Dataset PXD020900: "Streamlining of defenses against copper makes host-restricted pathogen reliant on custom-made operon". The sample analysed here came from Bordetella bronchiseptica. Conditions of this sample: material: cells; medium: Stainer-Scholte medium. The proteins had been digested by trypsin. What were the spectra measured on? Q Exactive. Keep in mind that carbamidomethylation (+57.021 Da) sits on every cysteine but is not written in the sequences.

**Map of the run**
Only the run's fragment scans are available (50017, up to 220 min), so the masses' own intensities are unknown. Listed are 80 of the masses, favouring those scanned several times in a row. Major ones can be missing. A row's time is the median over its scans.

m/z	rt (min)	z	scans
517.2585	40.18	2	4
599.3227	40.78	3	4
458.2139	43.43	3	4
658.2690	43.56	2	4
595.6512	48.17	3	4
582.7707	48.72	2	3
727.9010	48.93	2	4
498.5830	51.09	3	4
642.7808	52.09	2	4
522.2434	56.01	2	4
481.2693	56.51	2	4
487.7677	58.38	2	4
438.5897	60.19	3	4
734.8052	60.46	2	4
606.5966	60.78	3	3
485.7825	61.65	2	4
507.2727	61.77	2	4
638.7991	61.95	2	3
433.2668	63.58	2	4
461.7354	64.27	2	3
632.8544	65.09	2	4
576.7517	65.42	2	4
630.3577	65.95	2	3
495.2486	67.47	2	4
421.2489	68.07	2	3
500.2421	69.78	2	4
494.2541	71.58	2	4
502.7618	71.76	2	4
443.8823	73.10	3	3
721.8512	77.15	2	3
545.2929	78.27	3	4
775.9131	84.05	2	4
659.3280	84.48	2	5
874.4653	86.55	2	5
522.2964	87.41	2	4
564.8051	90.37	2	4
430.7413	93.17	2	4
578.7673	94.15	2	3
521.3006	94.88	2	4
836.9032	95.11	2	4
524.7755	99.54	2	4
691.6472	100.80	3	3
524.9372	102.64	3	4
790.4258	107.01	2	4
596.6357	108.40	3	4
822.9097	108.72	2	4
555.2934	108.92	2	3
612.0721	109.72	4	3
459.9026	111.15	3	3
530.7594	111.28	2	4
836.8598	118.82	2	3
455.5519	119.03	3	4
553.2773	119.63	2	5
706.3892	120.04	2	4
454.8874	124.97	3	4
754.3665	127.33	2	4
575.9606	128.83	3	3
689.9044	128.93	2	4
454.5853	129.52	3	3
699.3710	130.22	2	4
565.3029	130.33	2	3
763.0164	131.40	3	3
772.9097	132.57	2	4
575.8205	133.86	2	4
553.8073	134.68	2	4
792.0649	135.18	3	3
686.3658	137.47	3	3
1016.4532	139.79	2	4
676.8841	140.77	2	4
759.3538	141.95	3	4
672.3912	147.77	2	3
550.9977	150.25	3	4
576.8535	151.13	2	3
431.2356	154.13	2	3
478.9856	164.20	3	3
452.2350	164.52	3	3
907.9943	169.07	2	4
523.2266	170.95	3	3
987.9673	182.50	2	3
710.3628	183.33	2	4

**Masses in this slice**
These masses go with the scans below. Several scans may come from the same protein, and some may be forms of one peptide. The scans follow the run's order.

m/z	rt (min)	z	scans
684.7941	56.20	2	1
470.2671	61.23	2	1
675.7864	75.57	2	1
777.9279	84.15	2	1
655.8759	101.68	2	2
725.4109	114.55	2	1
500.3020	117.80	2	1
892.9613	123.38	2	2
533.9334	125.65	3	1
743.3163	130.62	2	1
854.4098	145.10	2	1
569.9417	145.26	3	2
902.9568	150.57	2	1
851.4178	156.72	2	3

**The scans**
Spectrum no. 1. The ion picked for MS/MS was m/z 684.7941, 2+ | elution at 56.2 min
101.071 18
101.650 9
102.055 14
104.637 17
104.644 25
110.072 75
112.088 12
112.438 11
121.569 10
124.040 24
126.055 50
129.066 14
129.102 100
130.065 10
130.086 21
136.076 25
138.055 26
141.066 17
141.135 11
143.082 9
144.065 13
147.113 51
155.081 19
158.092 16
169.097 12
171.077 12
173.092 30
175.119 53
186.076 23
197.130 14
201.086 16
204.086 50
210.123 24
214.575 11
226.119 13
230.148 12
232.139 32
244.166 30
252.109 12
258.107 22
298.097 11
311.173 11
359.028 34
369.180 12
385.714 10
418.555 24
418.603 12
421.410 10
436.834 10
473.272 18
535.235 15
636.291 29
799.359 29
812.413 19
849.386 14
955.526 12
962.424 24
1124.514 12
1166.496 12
Assigned peaks: 102.055 = imm(E) | 112.088 = imm(R-NH3) | 136.076 = imm(Y) | 158.092 = y1-NH3 | 173.092 = a2 | 175.119 = y1 | 201.086 = b2 | 232.139 = y2 | 258.107 = b3 | 636.291 = y6 | 799.359 = y7 | 962.424 = y8 | 1166.496 = y10
Likeliest peptide: AEGM[Oxidation]YYTSTDGR selected as M+2
Estimated confidence: strong, 90%
Source protein: Aminotransferase, class III (L490_0620, A0ABR4RNH0)

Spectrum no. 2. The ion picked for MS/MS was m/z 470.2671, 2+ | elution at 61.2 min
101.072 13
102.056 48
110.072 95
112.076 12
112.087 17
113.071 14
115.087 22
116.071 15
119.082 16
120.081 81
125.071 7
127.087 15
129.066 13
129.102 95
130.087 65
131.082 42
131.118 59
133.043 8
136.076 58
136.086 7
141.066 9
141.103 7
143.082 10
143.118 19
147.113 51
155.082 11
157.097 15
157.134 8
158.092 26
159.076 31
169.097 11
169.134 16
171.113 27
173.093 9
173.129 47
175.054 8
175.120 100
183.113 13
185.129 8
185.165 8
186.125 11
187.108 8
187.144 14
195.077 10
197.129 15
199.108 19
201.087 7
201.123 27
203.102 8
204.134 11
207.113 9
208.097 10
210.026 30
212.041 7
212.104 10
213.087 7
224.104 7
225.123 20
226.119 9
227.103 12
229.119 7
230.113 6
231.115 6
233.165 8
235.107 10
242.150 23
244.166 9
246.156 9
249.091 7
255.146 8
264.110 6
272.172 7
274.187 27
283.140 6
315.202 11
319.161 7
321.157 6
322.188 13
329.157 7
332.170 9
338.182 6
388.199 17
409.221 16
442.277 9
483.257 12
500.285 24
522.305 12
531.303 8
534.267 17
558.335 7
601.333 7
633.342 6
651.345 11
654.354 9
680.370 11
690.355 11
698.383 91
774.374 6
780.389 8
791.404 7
Assigned peaks: 101.072 = imm(Q) | 102.056 = imm(E) | 112.087 = imm(R-NH3) | 158.092 = y1-NH3 | 175.120 = y1 | 225.123 = b2-NH3 | 242.150 = b2 | 274.187 = y2 | 483.257 = y4-NH3 | 500.285 = y4 | 601.333 = y5 | 680.370 = y6-H2O | 698.383 = y6
Likeliest peptide: LQPTPEVR
Estimated confidence: very strong, 99%
Source protein: LysR substrate-binding domain protein (L490_0150, A0ABR4RJN3)

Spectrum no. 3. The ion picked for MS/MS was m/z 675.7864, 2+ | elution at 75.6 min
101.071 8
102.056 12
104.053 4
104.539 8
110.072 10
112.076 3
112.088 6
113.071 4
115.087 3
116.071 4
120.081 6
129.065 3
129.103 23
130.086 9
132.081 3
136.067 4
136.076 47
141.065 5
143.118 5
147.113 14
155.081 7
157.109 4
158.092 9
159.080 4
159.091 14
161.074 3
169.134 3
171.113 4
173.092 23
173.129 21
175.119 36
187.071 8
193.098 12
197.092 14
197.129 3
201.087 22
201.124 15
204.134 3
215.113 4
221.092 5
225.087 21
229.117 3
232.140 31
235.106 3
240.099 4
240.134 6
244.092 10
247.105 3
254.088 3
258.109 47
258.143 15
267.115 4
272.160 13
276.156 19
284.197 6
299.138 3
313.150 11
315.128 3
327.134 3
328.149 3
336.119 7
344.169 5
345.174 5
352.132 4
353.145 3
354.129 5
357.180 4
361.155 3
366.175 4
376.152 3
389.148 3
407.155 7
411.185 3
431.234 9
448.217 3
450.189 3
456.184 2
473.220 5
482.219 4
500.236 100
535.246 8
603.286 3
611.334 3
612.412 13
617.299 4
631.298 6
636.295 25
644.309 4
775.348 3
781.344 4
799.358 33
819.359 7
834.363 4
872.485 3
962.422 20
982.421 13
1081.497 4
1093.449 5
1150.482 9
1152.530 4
Assigned peaks: 102.056 = imm(E) | 104.053 = imm(M) | 112.088 = imm(R-NH3) | 136.076 = imm(Y) | 157.109 = y1-H2O | 158.092 = y1-NH3 | 173.092 = a2 | 175.119 = y1 | 201.087 = b2 | 215.113 = y2-NH3 | 232.140 = y2 | 240.099 = b3-H2O | 258.109 = b3 | 352.132 = internal GMY | 361.155 = a4 | 389.148 = b4 | 448.217 = y4 | 535.246 = y5 | 636.295 = y6 | 781.344 = y7-H2O | 799.358 = y7 | 962.422 = y8 | 1150.482 = y10
Likeliest peptide: AEGMYYTSTDGR
Estimated confidence: very strong, 99%
Source protein: Aminotransferase, class III (L490_0620, A0ABR4RNH0)

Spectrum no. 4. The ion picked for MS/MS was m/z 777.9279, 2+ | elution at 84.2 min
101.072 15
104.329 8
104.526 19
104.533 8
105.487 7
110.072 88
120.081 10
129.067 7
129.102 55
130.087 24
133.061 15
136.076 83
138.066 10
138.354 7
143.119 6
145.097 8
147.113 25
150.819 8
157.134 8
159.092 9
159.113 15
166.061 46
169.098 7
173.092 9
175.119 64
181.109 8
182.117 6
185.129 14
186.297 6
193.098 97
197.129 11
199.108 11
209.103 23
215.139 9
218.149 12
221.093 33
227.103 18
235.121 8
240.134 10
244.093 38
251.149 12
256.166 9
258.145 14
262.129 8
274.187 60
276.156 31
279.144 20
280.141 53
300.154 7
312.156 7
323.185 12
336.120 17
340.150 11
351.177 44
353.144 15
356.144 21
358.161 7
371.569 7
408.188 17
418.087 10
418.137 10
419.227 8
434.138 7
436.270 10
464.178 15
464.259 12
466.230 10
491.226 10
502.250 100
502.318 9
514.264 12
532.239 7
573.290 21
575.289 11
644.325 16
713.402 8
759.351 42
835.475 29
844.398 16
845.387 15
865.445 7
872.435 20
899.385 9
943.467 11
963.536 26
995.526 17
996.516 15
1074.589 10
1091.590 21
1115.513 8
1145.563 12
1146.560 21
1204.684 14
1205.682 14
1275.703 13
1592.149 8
Assigned peaks: 101.072 = imm(Q) | 110.072 = imm(H) | 175.119 = y1 | 262.129 = b3-H2O | 274.187 = y2 | 280.141 = b3 | 351.177 = b4 | 464.259 = b5 | 575.289 = b6-NH3 | 835.475 = y7 | 963.536 = y9 | 1091.590 = y10 | 1204.684 = y11 | 1205.682 = y11 iso1 | 1275.703 = y12
Likeliest peptide: AAHALQGAPHVIDVR
Estimated confidence: very strong, 99%
Source protein: Aminotransferase, class III (L490_0620, A0ABR4RNH0)

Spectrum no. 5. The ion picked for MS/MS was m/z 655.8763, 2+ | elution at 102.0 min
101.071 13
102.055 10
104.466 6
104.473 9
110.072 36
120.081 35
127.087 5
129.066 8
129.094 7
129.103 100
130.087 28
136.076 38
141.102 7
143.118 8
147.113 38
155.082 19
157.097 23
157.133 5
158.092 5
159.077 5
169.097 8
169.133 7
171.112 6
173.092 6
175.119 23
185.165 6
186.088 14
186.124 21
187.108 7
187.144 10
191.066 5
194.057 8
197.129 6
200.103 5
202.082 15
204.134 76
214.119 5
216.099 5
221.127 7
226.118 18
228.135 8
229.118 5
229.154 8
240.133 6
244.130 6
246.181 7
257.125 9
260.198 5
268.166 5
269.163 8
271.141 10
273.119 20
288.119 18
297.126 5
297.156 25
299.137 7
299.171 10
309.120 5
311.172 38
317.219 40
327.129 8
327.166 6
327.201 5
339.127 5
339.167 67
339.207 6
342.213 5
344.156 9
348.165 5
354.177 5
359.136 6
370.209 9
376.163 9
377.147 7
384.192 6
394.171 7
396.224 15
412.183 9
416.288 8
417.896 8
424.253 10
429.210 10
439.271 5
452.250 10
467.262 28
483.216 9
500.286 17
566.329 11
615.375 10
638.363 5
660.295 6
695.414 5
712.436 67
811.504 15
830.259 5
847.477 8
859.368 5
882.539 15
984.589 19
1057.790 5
Assigned peaks: 129.103 = a2 | 130.087 = y1-NH3 | 147.113 = y1 | 157.097 = b2 | 200.103 = internal AGA | 226.118 = b3-H2O | 228.135 = internal GAV | 229.154 = y2-NH3 | 244.130 = b3 | 246.181 = y2 | 257.125 = internal NAA | 268.166 = internal AVP | 273.119 = internal SNA | 297.156 = internal PAGA | 299.171 = internal AGAV | 317.219 = y3 | 344.156 = internal SNAA | 396.224 = internal PAGAV | 412.183 = b5-NH3 | 416.288 = y4 | 429.210 = b5 | 467.262 = internal PAGAVA | 483.216 = b6-NH3 | 695.414 = y8-NH3 | 712.436 = y8 | 811.504 = y9 | 882.539 = y10
Likeliest peptide: GVSNAAVPAGAVAVK
Estimated confidence: very strong, 98%
Source protein: Aminotransferase, class III (L490_0620, A0ABR4RNH0)

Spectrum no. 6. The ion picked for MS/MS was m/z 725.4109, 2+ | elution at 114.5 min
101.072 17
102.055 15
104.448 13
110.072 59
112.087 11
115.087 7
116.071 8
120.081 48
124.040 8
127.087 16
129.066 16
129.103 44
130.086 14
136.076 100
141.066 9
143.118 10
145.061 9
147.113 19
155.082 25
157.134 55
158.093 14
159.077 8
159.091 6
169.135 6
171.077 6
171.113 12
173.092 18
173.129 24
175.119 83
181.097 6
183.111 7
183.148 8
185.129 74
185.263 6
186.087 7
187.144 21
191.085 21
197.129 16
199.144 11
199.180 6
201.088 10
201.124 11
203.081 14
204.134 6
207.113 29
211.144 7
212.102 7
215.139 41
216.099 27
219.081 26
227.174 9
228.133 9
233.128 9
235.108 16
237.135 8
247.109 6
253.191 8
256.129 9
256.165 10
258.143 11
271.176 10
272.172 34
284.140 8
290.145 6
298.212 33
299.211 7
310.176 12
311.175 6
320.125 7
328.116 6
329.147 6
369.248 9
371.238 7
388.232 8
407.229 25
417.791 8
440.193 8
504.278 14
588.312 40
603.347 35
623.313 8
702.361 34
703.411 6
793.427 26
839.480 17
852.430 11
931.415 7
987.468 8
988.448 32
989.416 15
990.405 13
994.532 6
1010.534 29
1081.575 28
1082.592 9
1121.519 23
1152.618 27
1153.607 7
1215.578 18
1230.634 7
Assigned peaks: 110.072 = imm(H) | 112.087 = imm(R-NH3) | 157.134 = a2 | 158.093 = y1-NH3 | 175.119 = y1 | 185.129 = b2 | 256.165 = internal LAA | 290.145 = y2 | 298.212 = b3 | 369.248 = b4 | 504.278 = y4 | 603.347 = y5 | 839.480 = y7 | 1010.534 = y9 | 1081.575 = y10 | 1152.618 = y11
Likeliest peptide: ALLAAGNHVVTIDR
Estimated confidence: very strong, 99%
Source protein: KR domain protein (L490_0081, A0ABR4RJW4)

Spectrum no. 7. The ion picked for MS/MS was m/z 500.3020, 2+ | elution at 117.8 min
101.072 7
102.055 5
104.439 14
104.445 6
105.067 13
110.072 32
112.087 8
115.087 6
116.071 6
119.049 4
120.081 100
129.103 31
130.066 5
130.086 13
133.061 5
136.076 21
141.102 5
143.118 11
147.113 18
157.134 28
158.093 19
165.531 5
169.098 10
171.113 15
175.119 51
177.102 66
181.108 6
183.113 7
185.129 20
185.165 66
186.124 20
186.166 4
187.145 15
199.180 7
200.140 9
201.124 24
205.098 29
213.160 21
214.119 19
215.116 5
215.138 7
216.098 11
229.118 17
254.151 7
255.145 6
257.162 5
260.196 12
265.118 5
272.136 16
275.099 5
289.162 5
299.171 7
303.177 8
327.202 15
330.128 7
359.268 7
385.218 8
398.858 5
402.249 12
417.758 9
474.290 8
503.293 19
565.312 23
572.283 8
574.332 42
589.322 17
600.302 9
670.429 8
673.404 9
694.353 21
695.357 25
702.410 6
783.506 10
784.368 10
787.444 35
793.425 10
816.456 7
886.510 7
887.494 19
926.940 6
Assigned peaks: 112.087 = imm(R-NH3) | 158.093 = y1-NH3 | 175.119 = y1 | 185.165 = a2 | 213.160 = b2 | 215.116 = y2-NH3 | 303.177 = y3 | 327.202 = b3 | 385.218 = y8-H2O++ | 503.293 = y5 | 574.332 = y6 | 673.404 = y7 | 787.444 = y8 | 886.510 = y9
Likeliest peptide: IVNVASLAGR
Estimated confidence: very strong, 99%
Source protein: KR domain protein (L490_0081, A0ABR4RJW4)
Probably co-isolated: GFVEYINR [z=2] - 205.098 = b2 | 289.162 = y2 | 402.249 = y3 | 565.312 = y4 | 694.353 = y5 | 793.425 = y6

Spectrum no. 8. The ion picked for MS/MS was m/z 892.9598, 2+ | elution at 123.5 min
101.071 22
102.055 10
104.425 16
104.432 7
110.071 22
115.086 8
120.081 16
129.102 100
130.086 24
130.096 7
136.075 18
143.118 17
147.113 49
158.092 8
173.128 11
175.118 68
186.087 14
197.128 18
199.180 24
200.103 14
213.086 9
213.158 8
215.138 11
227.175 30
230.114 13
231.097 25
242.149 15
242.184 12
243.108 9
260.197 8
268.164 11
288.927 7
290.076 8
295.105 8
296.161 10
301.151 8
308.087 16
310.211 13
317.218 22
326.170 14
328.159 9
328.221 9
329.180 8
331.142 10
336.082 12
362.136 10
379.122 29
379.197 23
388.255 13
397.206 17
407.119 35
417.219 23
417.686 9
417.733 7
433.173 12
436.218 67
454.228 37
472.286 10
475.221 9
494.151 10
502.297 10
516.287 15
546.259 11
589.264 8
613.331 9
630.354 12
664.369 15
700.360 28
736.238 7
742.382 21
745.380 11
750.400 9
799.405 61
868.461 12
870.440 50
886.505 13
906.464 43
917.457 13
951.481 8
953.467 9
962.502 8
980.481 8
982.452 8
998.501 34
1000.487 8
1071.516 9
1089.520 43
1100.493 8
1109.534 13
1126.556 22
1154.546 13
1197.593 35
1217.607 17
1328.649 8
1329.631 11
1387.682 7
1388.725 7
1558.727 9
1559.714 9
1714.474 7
Assigned peaks: 101.071 = imm(Q) | 102.055 = imm(E) | 158.092 = y1-NH3 | 175.118 = y1 | 199.180 = a2 | 227.175 = b2 | 310.211 = b3-H2O | 326.170 = internal PEV | 328.159 = internal AQQ | 328.221 = b3 | 331.142 = internal MAQ | 362.136 = internal TEM | 417.219 = y3 | 433.173 = internal TEMA | 475.221 = internal LTEM | 516.287 = y4 | 742.382 = y6 | 799.405 = y7 | 870.440 = y8 | 980.481 = y9-H2O | 998.501 = y9 | 1109.534 = y10-NH3 | 1126.556 = y10 | 1197.593 = y11 | 1558.727 = y14
Likeliest peptide: ILTEMAQQAGPEVNQR
Estimated confidence: strong, 90%
Source protein: KR domain protein (L490_0081, A0ABR4RJW4)

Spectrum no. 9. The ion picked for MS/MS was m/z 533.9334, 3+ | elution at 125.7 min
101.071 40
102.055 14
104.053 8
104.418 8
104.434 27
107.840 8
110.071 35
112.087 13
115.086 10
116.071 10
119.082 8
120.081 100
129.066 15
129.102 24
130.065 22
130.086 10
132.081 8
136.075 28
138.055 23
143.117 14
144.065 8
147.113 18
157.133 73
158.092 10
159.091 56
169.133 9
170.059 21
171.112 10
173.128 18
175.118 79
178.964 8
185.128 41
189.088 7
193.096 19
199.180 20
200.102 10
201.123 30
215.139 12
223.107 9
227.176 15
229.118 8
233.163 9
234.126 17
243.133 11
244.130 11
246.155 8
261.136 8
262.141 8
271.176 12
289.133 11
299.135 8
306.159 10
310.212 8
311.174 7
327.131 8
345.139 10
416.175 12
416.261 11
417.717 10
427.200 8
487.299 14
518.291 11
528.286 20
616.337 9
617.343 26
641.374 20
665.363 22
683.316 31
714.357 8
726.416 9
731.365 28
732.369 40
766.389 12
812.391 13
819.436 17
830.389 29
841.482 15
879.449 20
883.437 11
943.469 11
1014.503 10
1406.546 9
Assigned peaks: 101.071 = a2 | 110.071 = imm(H) | 112.087 = imm(R-NH3) | 120.081 = imm(F) | 129.066 = b2 | 158.092 = y1-NH3 | 175.118 = y1 | 327.131 = internal DTQ-H2O | 345.139 = internal DTQ | 416.175 = internal DTQA | 427.200 = y3 | 683.316 = y6 | 812.391 = y7-H2O | 830.389 = y7 | 943.469 = y8 | 1014.503 = y9
Likeliest peptide: GAIDTQALFGAQHDR
Estimated confidence: very strong, 99%
Source protein: KR domain protein (L490_0081, A0ABR4RJW4)

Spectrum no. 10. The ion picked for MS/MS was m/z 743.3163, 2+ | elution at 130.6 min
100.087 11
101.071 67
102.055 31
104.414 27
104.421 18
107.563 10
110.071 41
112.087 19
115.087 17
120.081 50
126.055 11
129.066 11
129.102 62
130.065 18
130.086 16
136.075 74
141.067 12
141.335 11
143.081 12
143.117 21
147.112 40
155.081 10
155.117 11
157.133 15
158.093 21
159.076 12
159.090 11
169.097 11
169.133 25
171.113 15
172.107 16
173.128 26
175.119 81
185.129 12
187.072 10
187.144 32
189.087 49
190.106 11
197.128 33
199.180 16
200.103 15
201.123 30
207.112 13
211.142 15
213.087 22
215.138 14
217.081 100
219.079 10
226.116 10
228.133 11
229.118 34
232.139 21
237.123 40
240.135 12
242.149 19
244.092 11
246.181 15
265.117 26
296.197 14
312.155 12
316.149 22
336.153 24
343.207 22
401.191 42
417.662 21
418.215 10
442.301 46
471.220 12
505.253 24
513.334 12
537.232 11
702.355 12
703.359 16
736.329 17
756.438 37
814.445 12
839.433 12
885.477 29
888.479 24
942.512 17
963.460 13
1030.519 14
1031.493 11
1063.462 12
Assigned peaks: none
Likeliest peptide: no reliable match

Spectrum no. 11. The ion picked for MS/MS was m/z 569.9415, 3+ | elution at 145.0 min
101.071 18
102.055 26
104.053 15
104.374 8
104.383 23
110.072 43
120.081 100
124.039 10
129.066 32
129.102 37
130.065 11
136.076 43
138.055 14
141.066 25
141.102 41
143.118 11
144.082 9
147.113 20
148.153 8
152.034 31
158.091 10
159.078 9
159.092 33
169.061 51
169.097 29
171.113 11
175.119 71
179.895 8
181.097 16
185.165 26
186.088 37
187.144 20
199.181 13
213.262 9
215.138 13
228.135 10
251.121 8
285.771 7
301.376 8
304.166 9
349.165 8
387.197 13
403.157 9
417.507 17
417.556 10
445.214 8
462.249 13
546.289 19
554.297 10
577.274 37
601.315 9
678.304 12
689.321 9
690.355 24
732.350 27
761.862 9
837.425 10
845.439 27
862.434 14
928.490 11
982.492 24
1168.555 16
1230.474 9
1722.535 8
Assigned peaks: 101.071 = imm(Q) | 102.055 = imm(E) | 110.072 = imm(H) | 158.091 = a2 | 159.092 = imm(W) | 169.061 = b2-NH3 | 175.119 = y1 | 186.088 = b2 | 304.166 = y2 | 546.289 = y4 | 678.304 = internal PAWGEH | 732.350 = y6 | 761.862 = y13++ | 845.439 = y7 | 982.492 = y8 | 1168.555 = y10
Likeliest peptide: GQPAWGEHLADELER
Estimated confidence: very strong, 99%
Source protein: Aminotransferase, class III (L490_0620, A0ABR4RNH0)

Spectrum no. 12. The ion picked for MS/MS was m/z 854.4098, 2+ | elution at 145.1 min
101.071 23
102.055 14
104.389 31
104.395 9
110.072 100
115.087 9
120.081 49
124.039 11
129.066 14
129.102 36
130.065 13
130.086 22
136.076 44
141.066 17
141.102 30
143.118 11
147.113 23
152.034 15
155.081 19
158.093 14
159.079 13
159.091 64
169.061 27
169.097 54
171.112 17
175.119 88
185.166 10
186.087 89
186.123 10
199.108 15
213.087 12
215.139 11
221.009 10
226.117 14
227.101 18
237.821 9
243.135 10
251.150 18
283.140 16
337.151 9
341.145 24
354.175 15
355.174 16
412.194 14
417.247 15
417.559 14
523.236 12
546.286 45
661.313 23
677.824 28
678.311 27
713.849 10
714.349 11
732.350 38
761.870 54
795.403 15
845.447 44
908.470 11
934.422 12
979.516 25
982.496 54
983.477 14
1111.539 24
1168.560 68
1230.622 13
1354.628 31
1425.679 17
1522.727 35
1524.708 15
The same neutral mass as scan 11, at another charge and at about the same time. Shared peaks include that scan's b2, y1, y4, y6, y7, y8, y10 and y13++.
Assigned peaks: 101.071 = imm(Q) | 102.055 = imm(E) | 110.072 = imm(H) | 141.102 = internal PA-CO | 158.093 = a2 | 159.091 = imm(W) | 169.061 = b2-NH3 | 169.097 = internal PA | 175.119 = y1 | 186.087 = b2 | 215.139 = internal EL-CO | 226.117 = internal QP | 243.135 = internal EL | 251.150 = internal HL | 283.140 = b3 | 337.151 = b4-NH3 | 354.175 = b4 | 355.174 = internal PAW | 417.247 = y3 | 523.236 = b5-NH3 | 546.286 = y4 | 661.313 = y5 | 677.824 = y11++ | 714.349 = y6-H2O | 732.350 = y6 | 761.870 = y13++ | 845.447 = y7 | 982.496 = y8 | 1111.539 = y9 | 1168.560 = y10 | 1354.628 = y11 | 1425.679 = y12 | 1522.727 = y13
Likeliest peptide: GQPAWGEHLADELER
Estimated confidence: very strong, 99%
Source protein: Aminotransferase, class III (L490_0620, A0ABR4RNH0)

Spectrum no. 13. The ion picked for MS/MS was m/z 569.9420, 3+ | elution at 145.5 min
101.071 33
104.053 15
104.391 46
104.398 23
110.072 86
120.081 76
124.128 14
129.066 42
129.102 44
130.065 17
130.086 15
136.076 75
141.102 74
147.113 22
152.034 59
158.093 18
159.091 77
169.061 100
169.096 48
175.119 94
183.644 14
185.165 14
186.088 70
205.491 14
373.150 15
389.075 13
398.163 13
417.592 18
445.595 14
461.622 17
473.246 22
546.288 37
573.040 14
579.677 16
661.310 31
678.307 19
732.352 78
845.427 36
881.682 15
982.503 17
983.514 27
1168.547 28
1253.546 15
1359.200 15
The same neutral mass as scan 12, at another charge and at about the same time. Recurring here: scan 12's b2, y1, y4, y5, y6, y7, y8 and y10.
Assigned peaks: 101.071 = imm(Q) | 110.072 = imm(H) | 141.102 = internal PA-CO | 158.093 = a2 | 159.091 = imm(W) | 169.061 = b2-NH3 | 169.096 = internal PA | 175.119 = y1 | 186.088 = b2 | 373.150 = internal WGE | 546.288 = y4 | 661.310 = y5 | 732.352 = y6 | 845.427 = y7 | 982.503 = y8 | 1168.547 = y10
Likeliest peptide: GQPAWGEHLADELER
Estimated confidence: very strong, 99%
Source protein: Aminotransferase, class III (L490_0620, A0ABR4RNH0)

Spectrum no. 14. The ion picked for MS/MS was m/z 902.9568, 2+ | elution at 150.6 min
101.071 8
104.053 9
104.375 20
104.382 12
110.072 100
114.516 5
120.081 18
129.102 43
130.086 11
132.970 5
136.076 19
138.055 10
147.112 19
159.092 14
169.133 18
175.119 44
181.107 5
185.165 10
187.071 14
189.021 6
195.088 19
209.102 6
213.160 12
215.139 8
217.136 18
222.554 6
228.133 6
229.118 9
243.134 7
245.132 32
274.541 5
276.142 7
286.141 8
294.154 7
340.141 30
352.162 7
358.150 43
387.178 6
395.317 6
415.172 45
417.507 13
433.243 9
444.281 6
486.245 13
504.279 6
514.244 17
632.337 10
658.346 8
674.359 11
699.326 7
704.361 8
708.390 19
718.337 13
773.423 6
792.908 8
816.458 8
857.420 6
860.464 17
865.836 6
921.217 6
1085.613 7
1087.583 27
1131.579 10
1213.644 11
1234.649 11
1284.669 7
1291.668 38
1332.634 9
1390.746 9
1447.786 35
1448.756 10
Assigned peaks: 110.072 = imm(H) | 120.081 = imm(F) | 136.076 = imm(Y) | 175.119 = y1 | 195.088 = internal HG | 228.133 = internal GGI | 294.154 = internal HGV | 340.141 = b3-H2O | 358.150 = b3 | 387.178 = a4 | 415.172 = b4 | 486.245 = a5 | 514.244 = b5 | 674.359 = y7 | 718.337 = b7 | 773.423 = y8 | 792.908 = y17++ | 860.464 = y9 | 1087.583 = y12 | 1131.579 = b12 | 1234.649 = y13 | 1291.668 = y14 | 1390.746 = y15 | 1447.786 = y16
Likeliest peptide: GYHGVGFGGISVGGISANR
Estimated confidence: very strong, 99%
Source protein: Aminotransferase, class III (L490_0620, A0ABR4RNH0)

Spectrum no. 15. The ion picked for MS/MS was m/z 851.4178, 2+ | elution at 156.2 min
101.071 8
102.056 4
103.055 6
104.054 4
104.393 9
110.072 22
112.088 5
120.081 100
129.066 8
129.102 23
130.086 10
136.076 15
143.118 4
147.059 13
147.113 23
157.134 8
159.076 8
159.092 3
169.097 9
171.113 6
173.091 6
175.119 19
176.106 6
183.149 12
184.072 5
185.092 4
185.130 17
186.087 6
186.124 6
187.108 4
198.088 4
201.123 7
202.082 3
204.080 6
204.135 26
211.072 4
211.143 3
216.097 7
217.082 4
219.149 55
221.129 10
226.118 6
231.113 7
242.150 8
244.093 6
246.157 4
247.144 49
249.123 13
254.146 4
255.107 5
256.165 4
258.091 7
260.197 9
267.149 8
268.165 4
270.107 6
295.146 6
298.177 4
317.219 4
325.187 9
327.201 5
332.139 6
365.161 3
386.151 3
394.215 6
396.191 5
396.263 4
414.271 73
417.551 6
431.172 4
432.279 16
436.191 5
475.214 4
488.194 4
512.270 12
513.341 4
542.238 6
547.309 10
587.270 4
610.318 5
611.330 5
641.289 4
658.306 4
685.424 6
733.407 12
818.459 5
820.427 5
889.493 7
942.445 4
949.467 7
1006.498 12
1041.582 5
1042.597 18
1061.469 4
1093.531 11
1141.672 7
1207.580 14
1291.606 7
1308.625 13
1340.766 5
Assigned peaks: 102.056 = imm(E) | 120.081 = imm(F) | 129.102 = y1-H2O | 130.086 = y1-NH3 | 147.113 = y1 | 157.134 = internal AL-CO | 169.097 = internal SV-H2O | 173.091 = internal TA | 184.072 = internal NS-H2O | 185.130 = internal AL | 187.108 = internal SV | 198.088 = internal TN-H2O | 202.082 = internal NS | 216.097 = internal TN | 217.082 = internal SE | 219.149 = a2 | 221.129 = internal FT-CO | 231.113 = internal FT-H2O | 247.144 = b2 | 249.123 = internal FT | 260.197 = y2 | 267.149 = internal FF-CO | 295.146 = internal FF | 394.215 = b3 | 396.191 = internal FFT | 414.271 = y4-H2O | 432.279 = y4 | 547.309 = y5 | 733.407 = y7 | 949.467 = y9 | 1006.498 = y10 | 1093.531 = y11 | 1207.580 = y12 | 1291.606 = y13-NH3 | 1308.625 = y13
Likeliest peptide: VFFTNSGSESVDTALK
Estimated confidence: very strong, 99%
Source protein: Aminotransferase, class III (L490_0620, A0ABR4RNH0)

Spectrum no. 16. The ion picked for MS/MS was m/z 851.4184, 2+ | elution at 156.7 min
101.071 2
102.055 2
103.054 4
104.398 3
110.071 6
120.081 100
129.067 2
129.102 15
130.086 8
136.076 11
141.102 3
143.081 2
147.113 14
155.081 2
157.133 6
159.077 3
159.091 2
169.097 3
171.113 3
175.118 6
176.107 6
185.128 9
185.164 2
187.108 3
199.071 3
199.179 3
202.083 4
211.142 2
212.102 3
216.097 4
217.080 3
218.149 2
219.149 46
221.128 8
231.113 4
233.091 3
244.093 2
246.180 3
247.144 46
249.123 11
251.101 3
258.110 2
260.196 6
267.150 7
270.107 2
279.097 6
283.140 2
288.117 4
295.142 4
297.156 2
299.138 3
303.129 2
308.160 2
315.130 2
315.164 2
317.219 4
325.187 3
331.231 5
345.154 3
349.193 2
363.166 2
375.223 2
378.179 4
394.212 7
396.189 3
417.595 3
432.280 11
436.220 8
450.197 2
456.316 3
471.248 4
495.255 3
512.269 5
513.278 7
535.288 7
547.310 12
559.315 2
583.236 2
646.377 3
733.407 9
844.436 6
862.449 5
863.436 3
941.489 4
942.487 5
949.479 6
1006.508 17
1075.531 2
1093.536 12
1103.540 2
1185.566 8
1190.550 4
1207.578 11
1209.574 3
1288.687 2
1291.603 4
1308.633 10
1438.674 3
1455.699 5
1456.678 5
The same precursor as scan 15. Recurring here: that scan's y4, y5, y7, y9, y10, y11, y12 and y13.
Assigned peaks: 102.055 = imm(E) | 120.081 = imm(F) | 129.102 = y1-H2O | 130.086 = y1-NH3 | 147.113 = y1 | 157.133 = internal AL-CO | 169.097 = internal SV-H2O | 185.128 = internal AL | 187.108 = internal SV | 199.071 = internal SE-H2O | 202.083 = internal NS | 216.097 = internal TN | 217.080 = internal SE | 219.149 = a2 | 221.128 = internal FT-CO | 231.113 = internal FT-H2O | 247.144 = b2 | 249.123 = internal FT | 260.196 = y2 | 267.150 = internal FF-CO | 270.107 = internal DTA-H2O | 288.117 = internal DTA | 295.142 = internal FF | 303.129 = internal TNS | 331.231 = y3 | 345.154 = internal FTN-H2O | 363.166 = internal FTN | 378.179 = internal FFT-H2O | 394.212 = b3 | 396.189 = internal FFT | 432.280 = y4 | 450.197 = internal FTNS | 495.255 = b4 | 547.310 = y5 | 646.377 = y6 | 733.407 = y7 | 844.436 = y8-H2O | 862.449 = y8 | 949.479 = y9 | 1006.508 = y10 | 1075.531 = y11-H2O | 1093.536 = y11 | 1190.550 = y12-NH3 | 1207.578 = y12 | 1291.603 = y13-NH3 | 1308.633 = y13 | 1438.674 = y14-NH3 | 1455.699 = y14
Likeliest peptide: VFFTNSGSESVDTALK
Estimated confidence: very strong, 99%
Source protein: Aminotransferase, class III (L490_0620, A0ABR4RNH0)

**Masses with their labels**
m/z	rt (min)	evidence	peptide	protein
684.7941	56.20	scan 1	AEGM[Oxidation]YYTSTDGR selected as M+2	Aminotransferase, class III (A0ABR4RNH0)
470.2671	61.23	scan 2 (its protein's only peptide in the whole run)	LQPTPEVR	LysR substrate-binding domain protein (A0ABR4RJN3) (rests on one peptide)
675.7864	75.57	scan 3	AEGMYYTSTDGR	Aminotransferase, class III (A0ABR4RNH0)
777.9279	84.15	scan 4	AAHALQGAPHVIDVR	Aminotransferase, class III (A0ABR4RNH0)
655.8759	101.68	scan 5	GVSNAAVPAGAVAVK	Aminotransferase, class III (A0ABR4RNH0)
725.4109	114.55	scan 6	ALLAAGNHVVTIDR	KR domain protein (A0ABR4RJW4)
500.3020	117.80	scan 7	IVNVASLAGR	KR domain protein (A0ABR4RJW4)
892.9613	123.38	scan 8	ILTEMAQQAGPEVNQR	KR domain protein (A0ABR4RJW4)
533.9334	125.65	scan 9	GAIDTQALFGAQHDR	KR domain protein (A0ABR4RJW4)
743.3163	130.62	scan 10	unlabelled	-
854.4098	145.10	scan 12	GQPAWGEHLADELER	Aminotransferase, class III (A0ABR4RNH0)
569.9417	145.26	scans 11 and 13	GQPAWGEHLADELER	Aminotransferase, class III (A0ABR4RNH0)
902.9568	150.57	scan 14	GYHGVGFGGISVGGISANR	Aminotransferase, class III (A0ABR4RNH0)
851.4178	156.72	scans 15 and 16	VFFTNSGSESVDTALK	Aminotransferase, class III (A0ABR4RNH0)

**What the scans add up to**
- Scans 1, 3, 4, 5, 11, 12, 13, 14, 15 and 16: 6 peptides of Aminotransferase, class III (L490_0620, A0ABR4RNH0). These scans cover residues 33-44, 107-122, 145-163, 191-205, 284-298 and 357-371 of its 441 residues.
- Scans 6, 7, 8 and 9: 4 peptides of KR domain protein (L490_0081, A0ABR4RJW4). These scans cover residues 23-51, 138-147 and 190-205 of its 250 residues.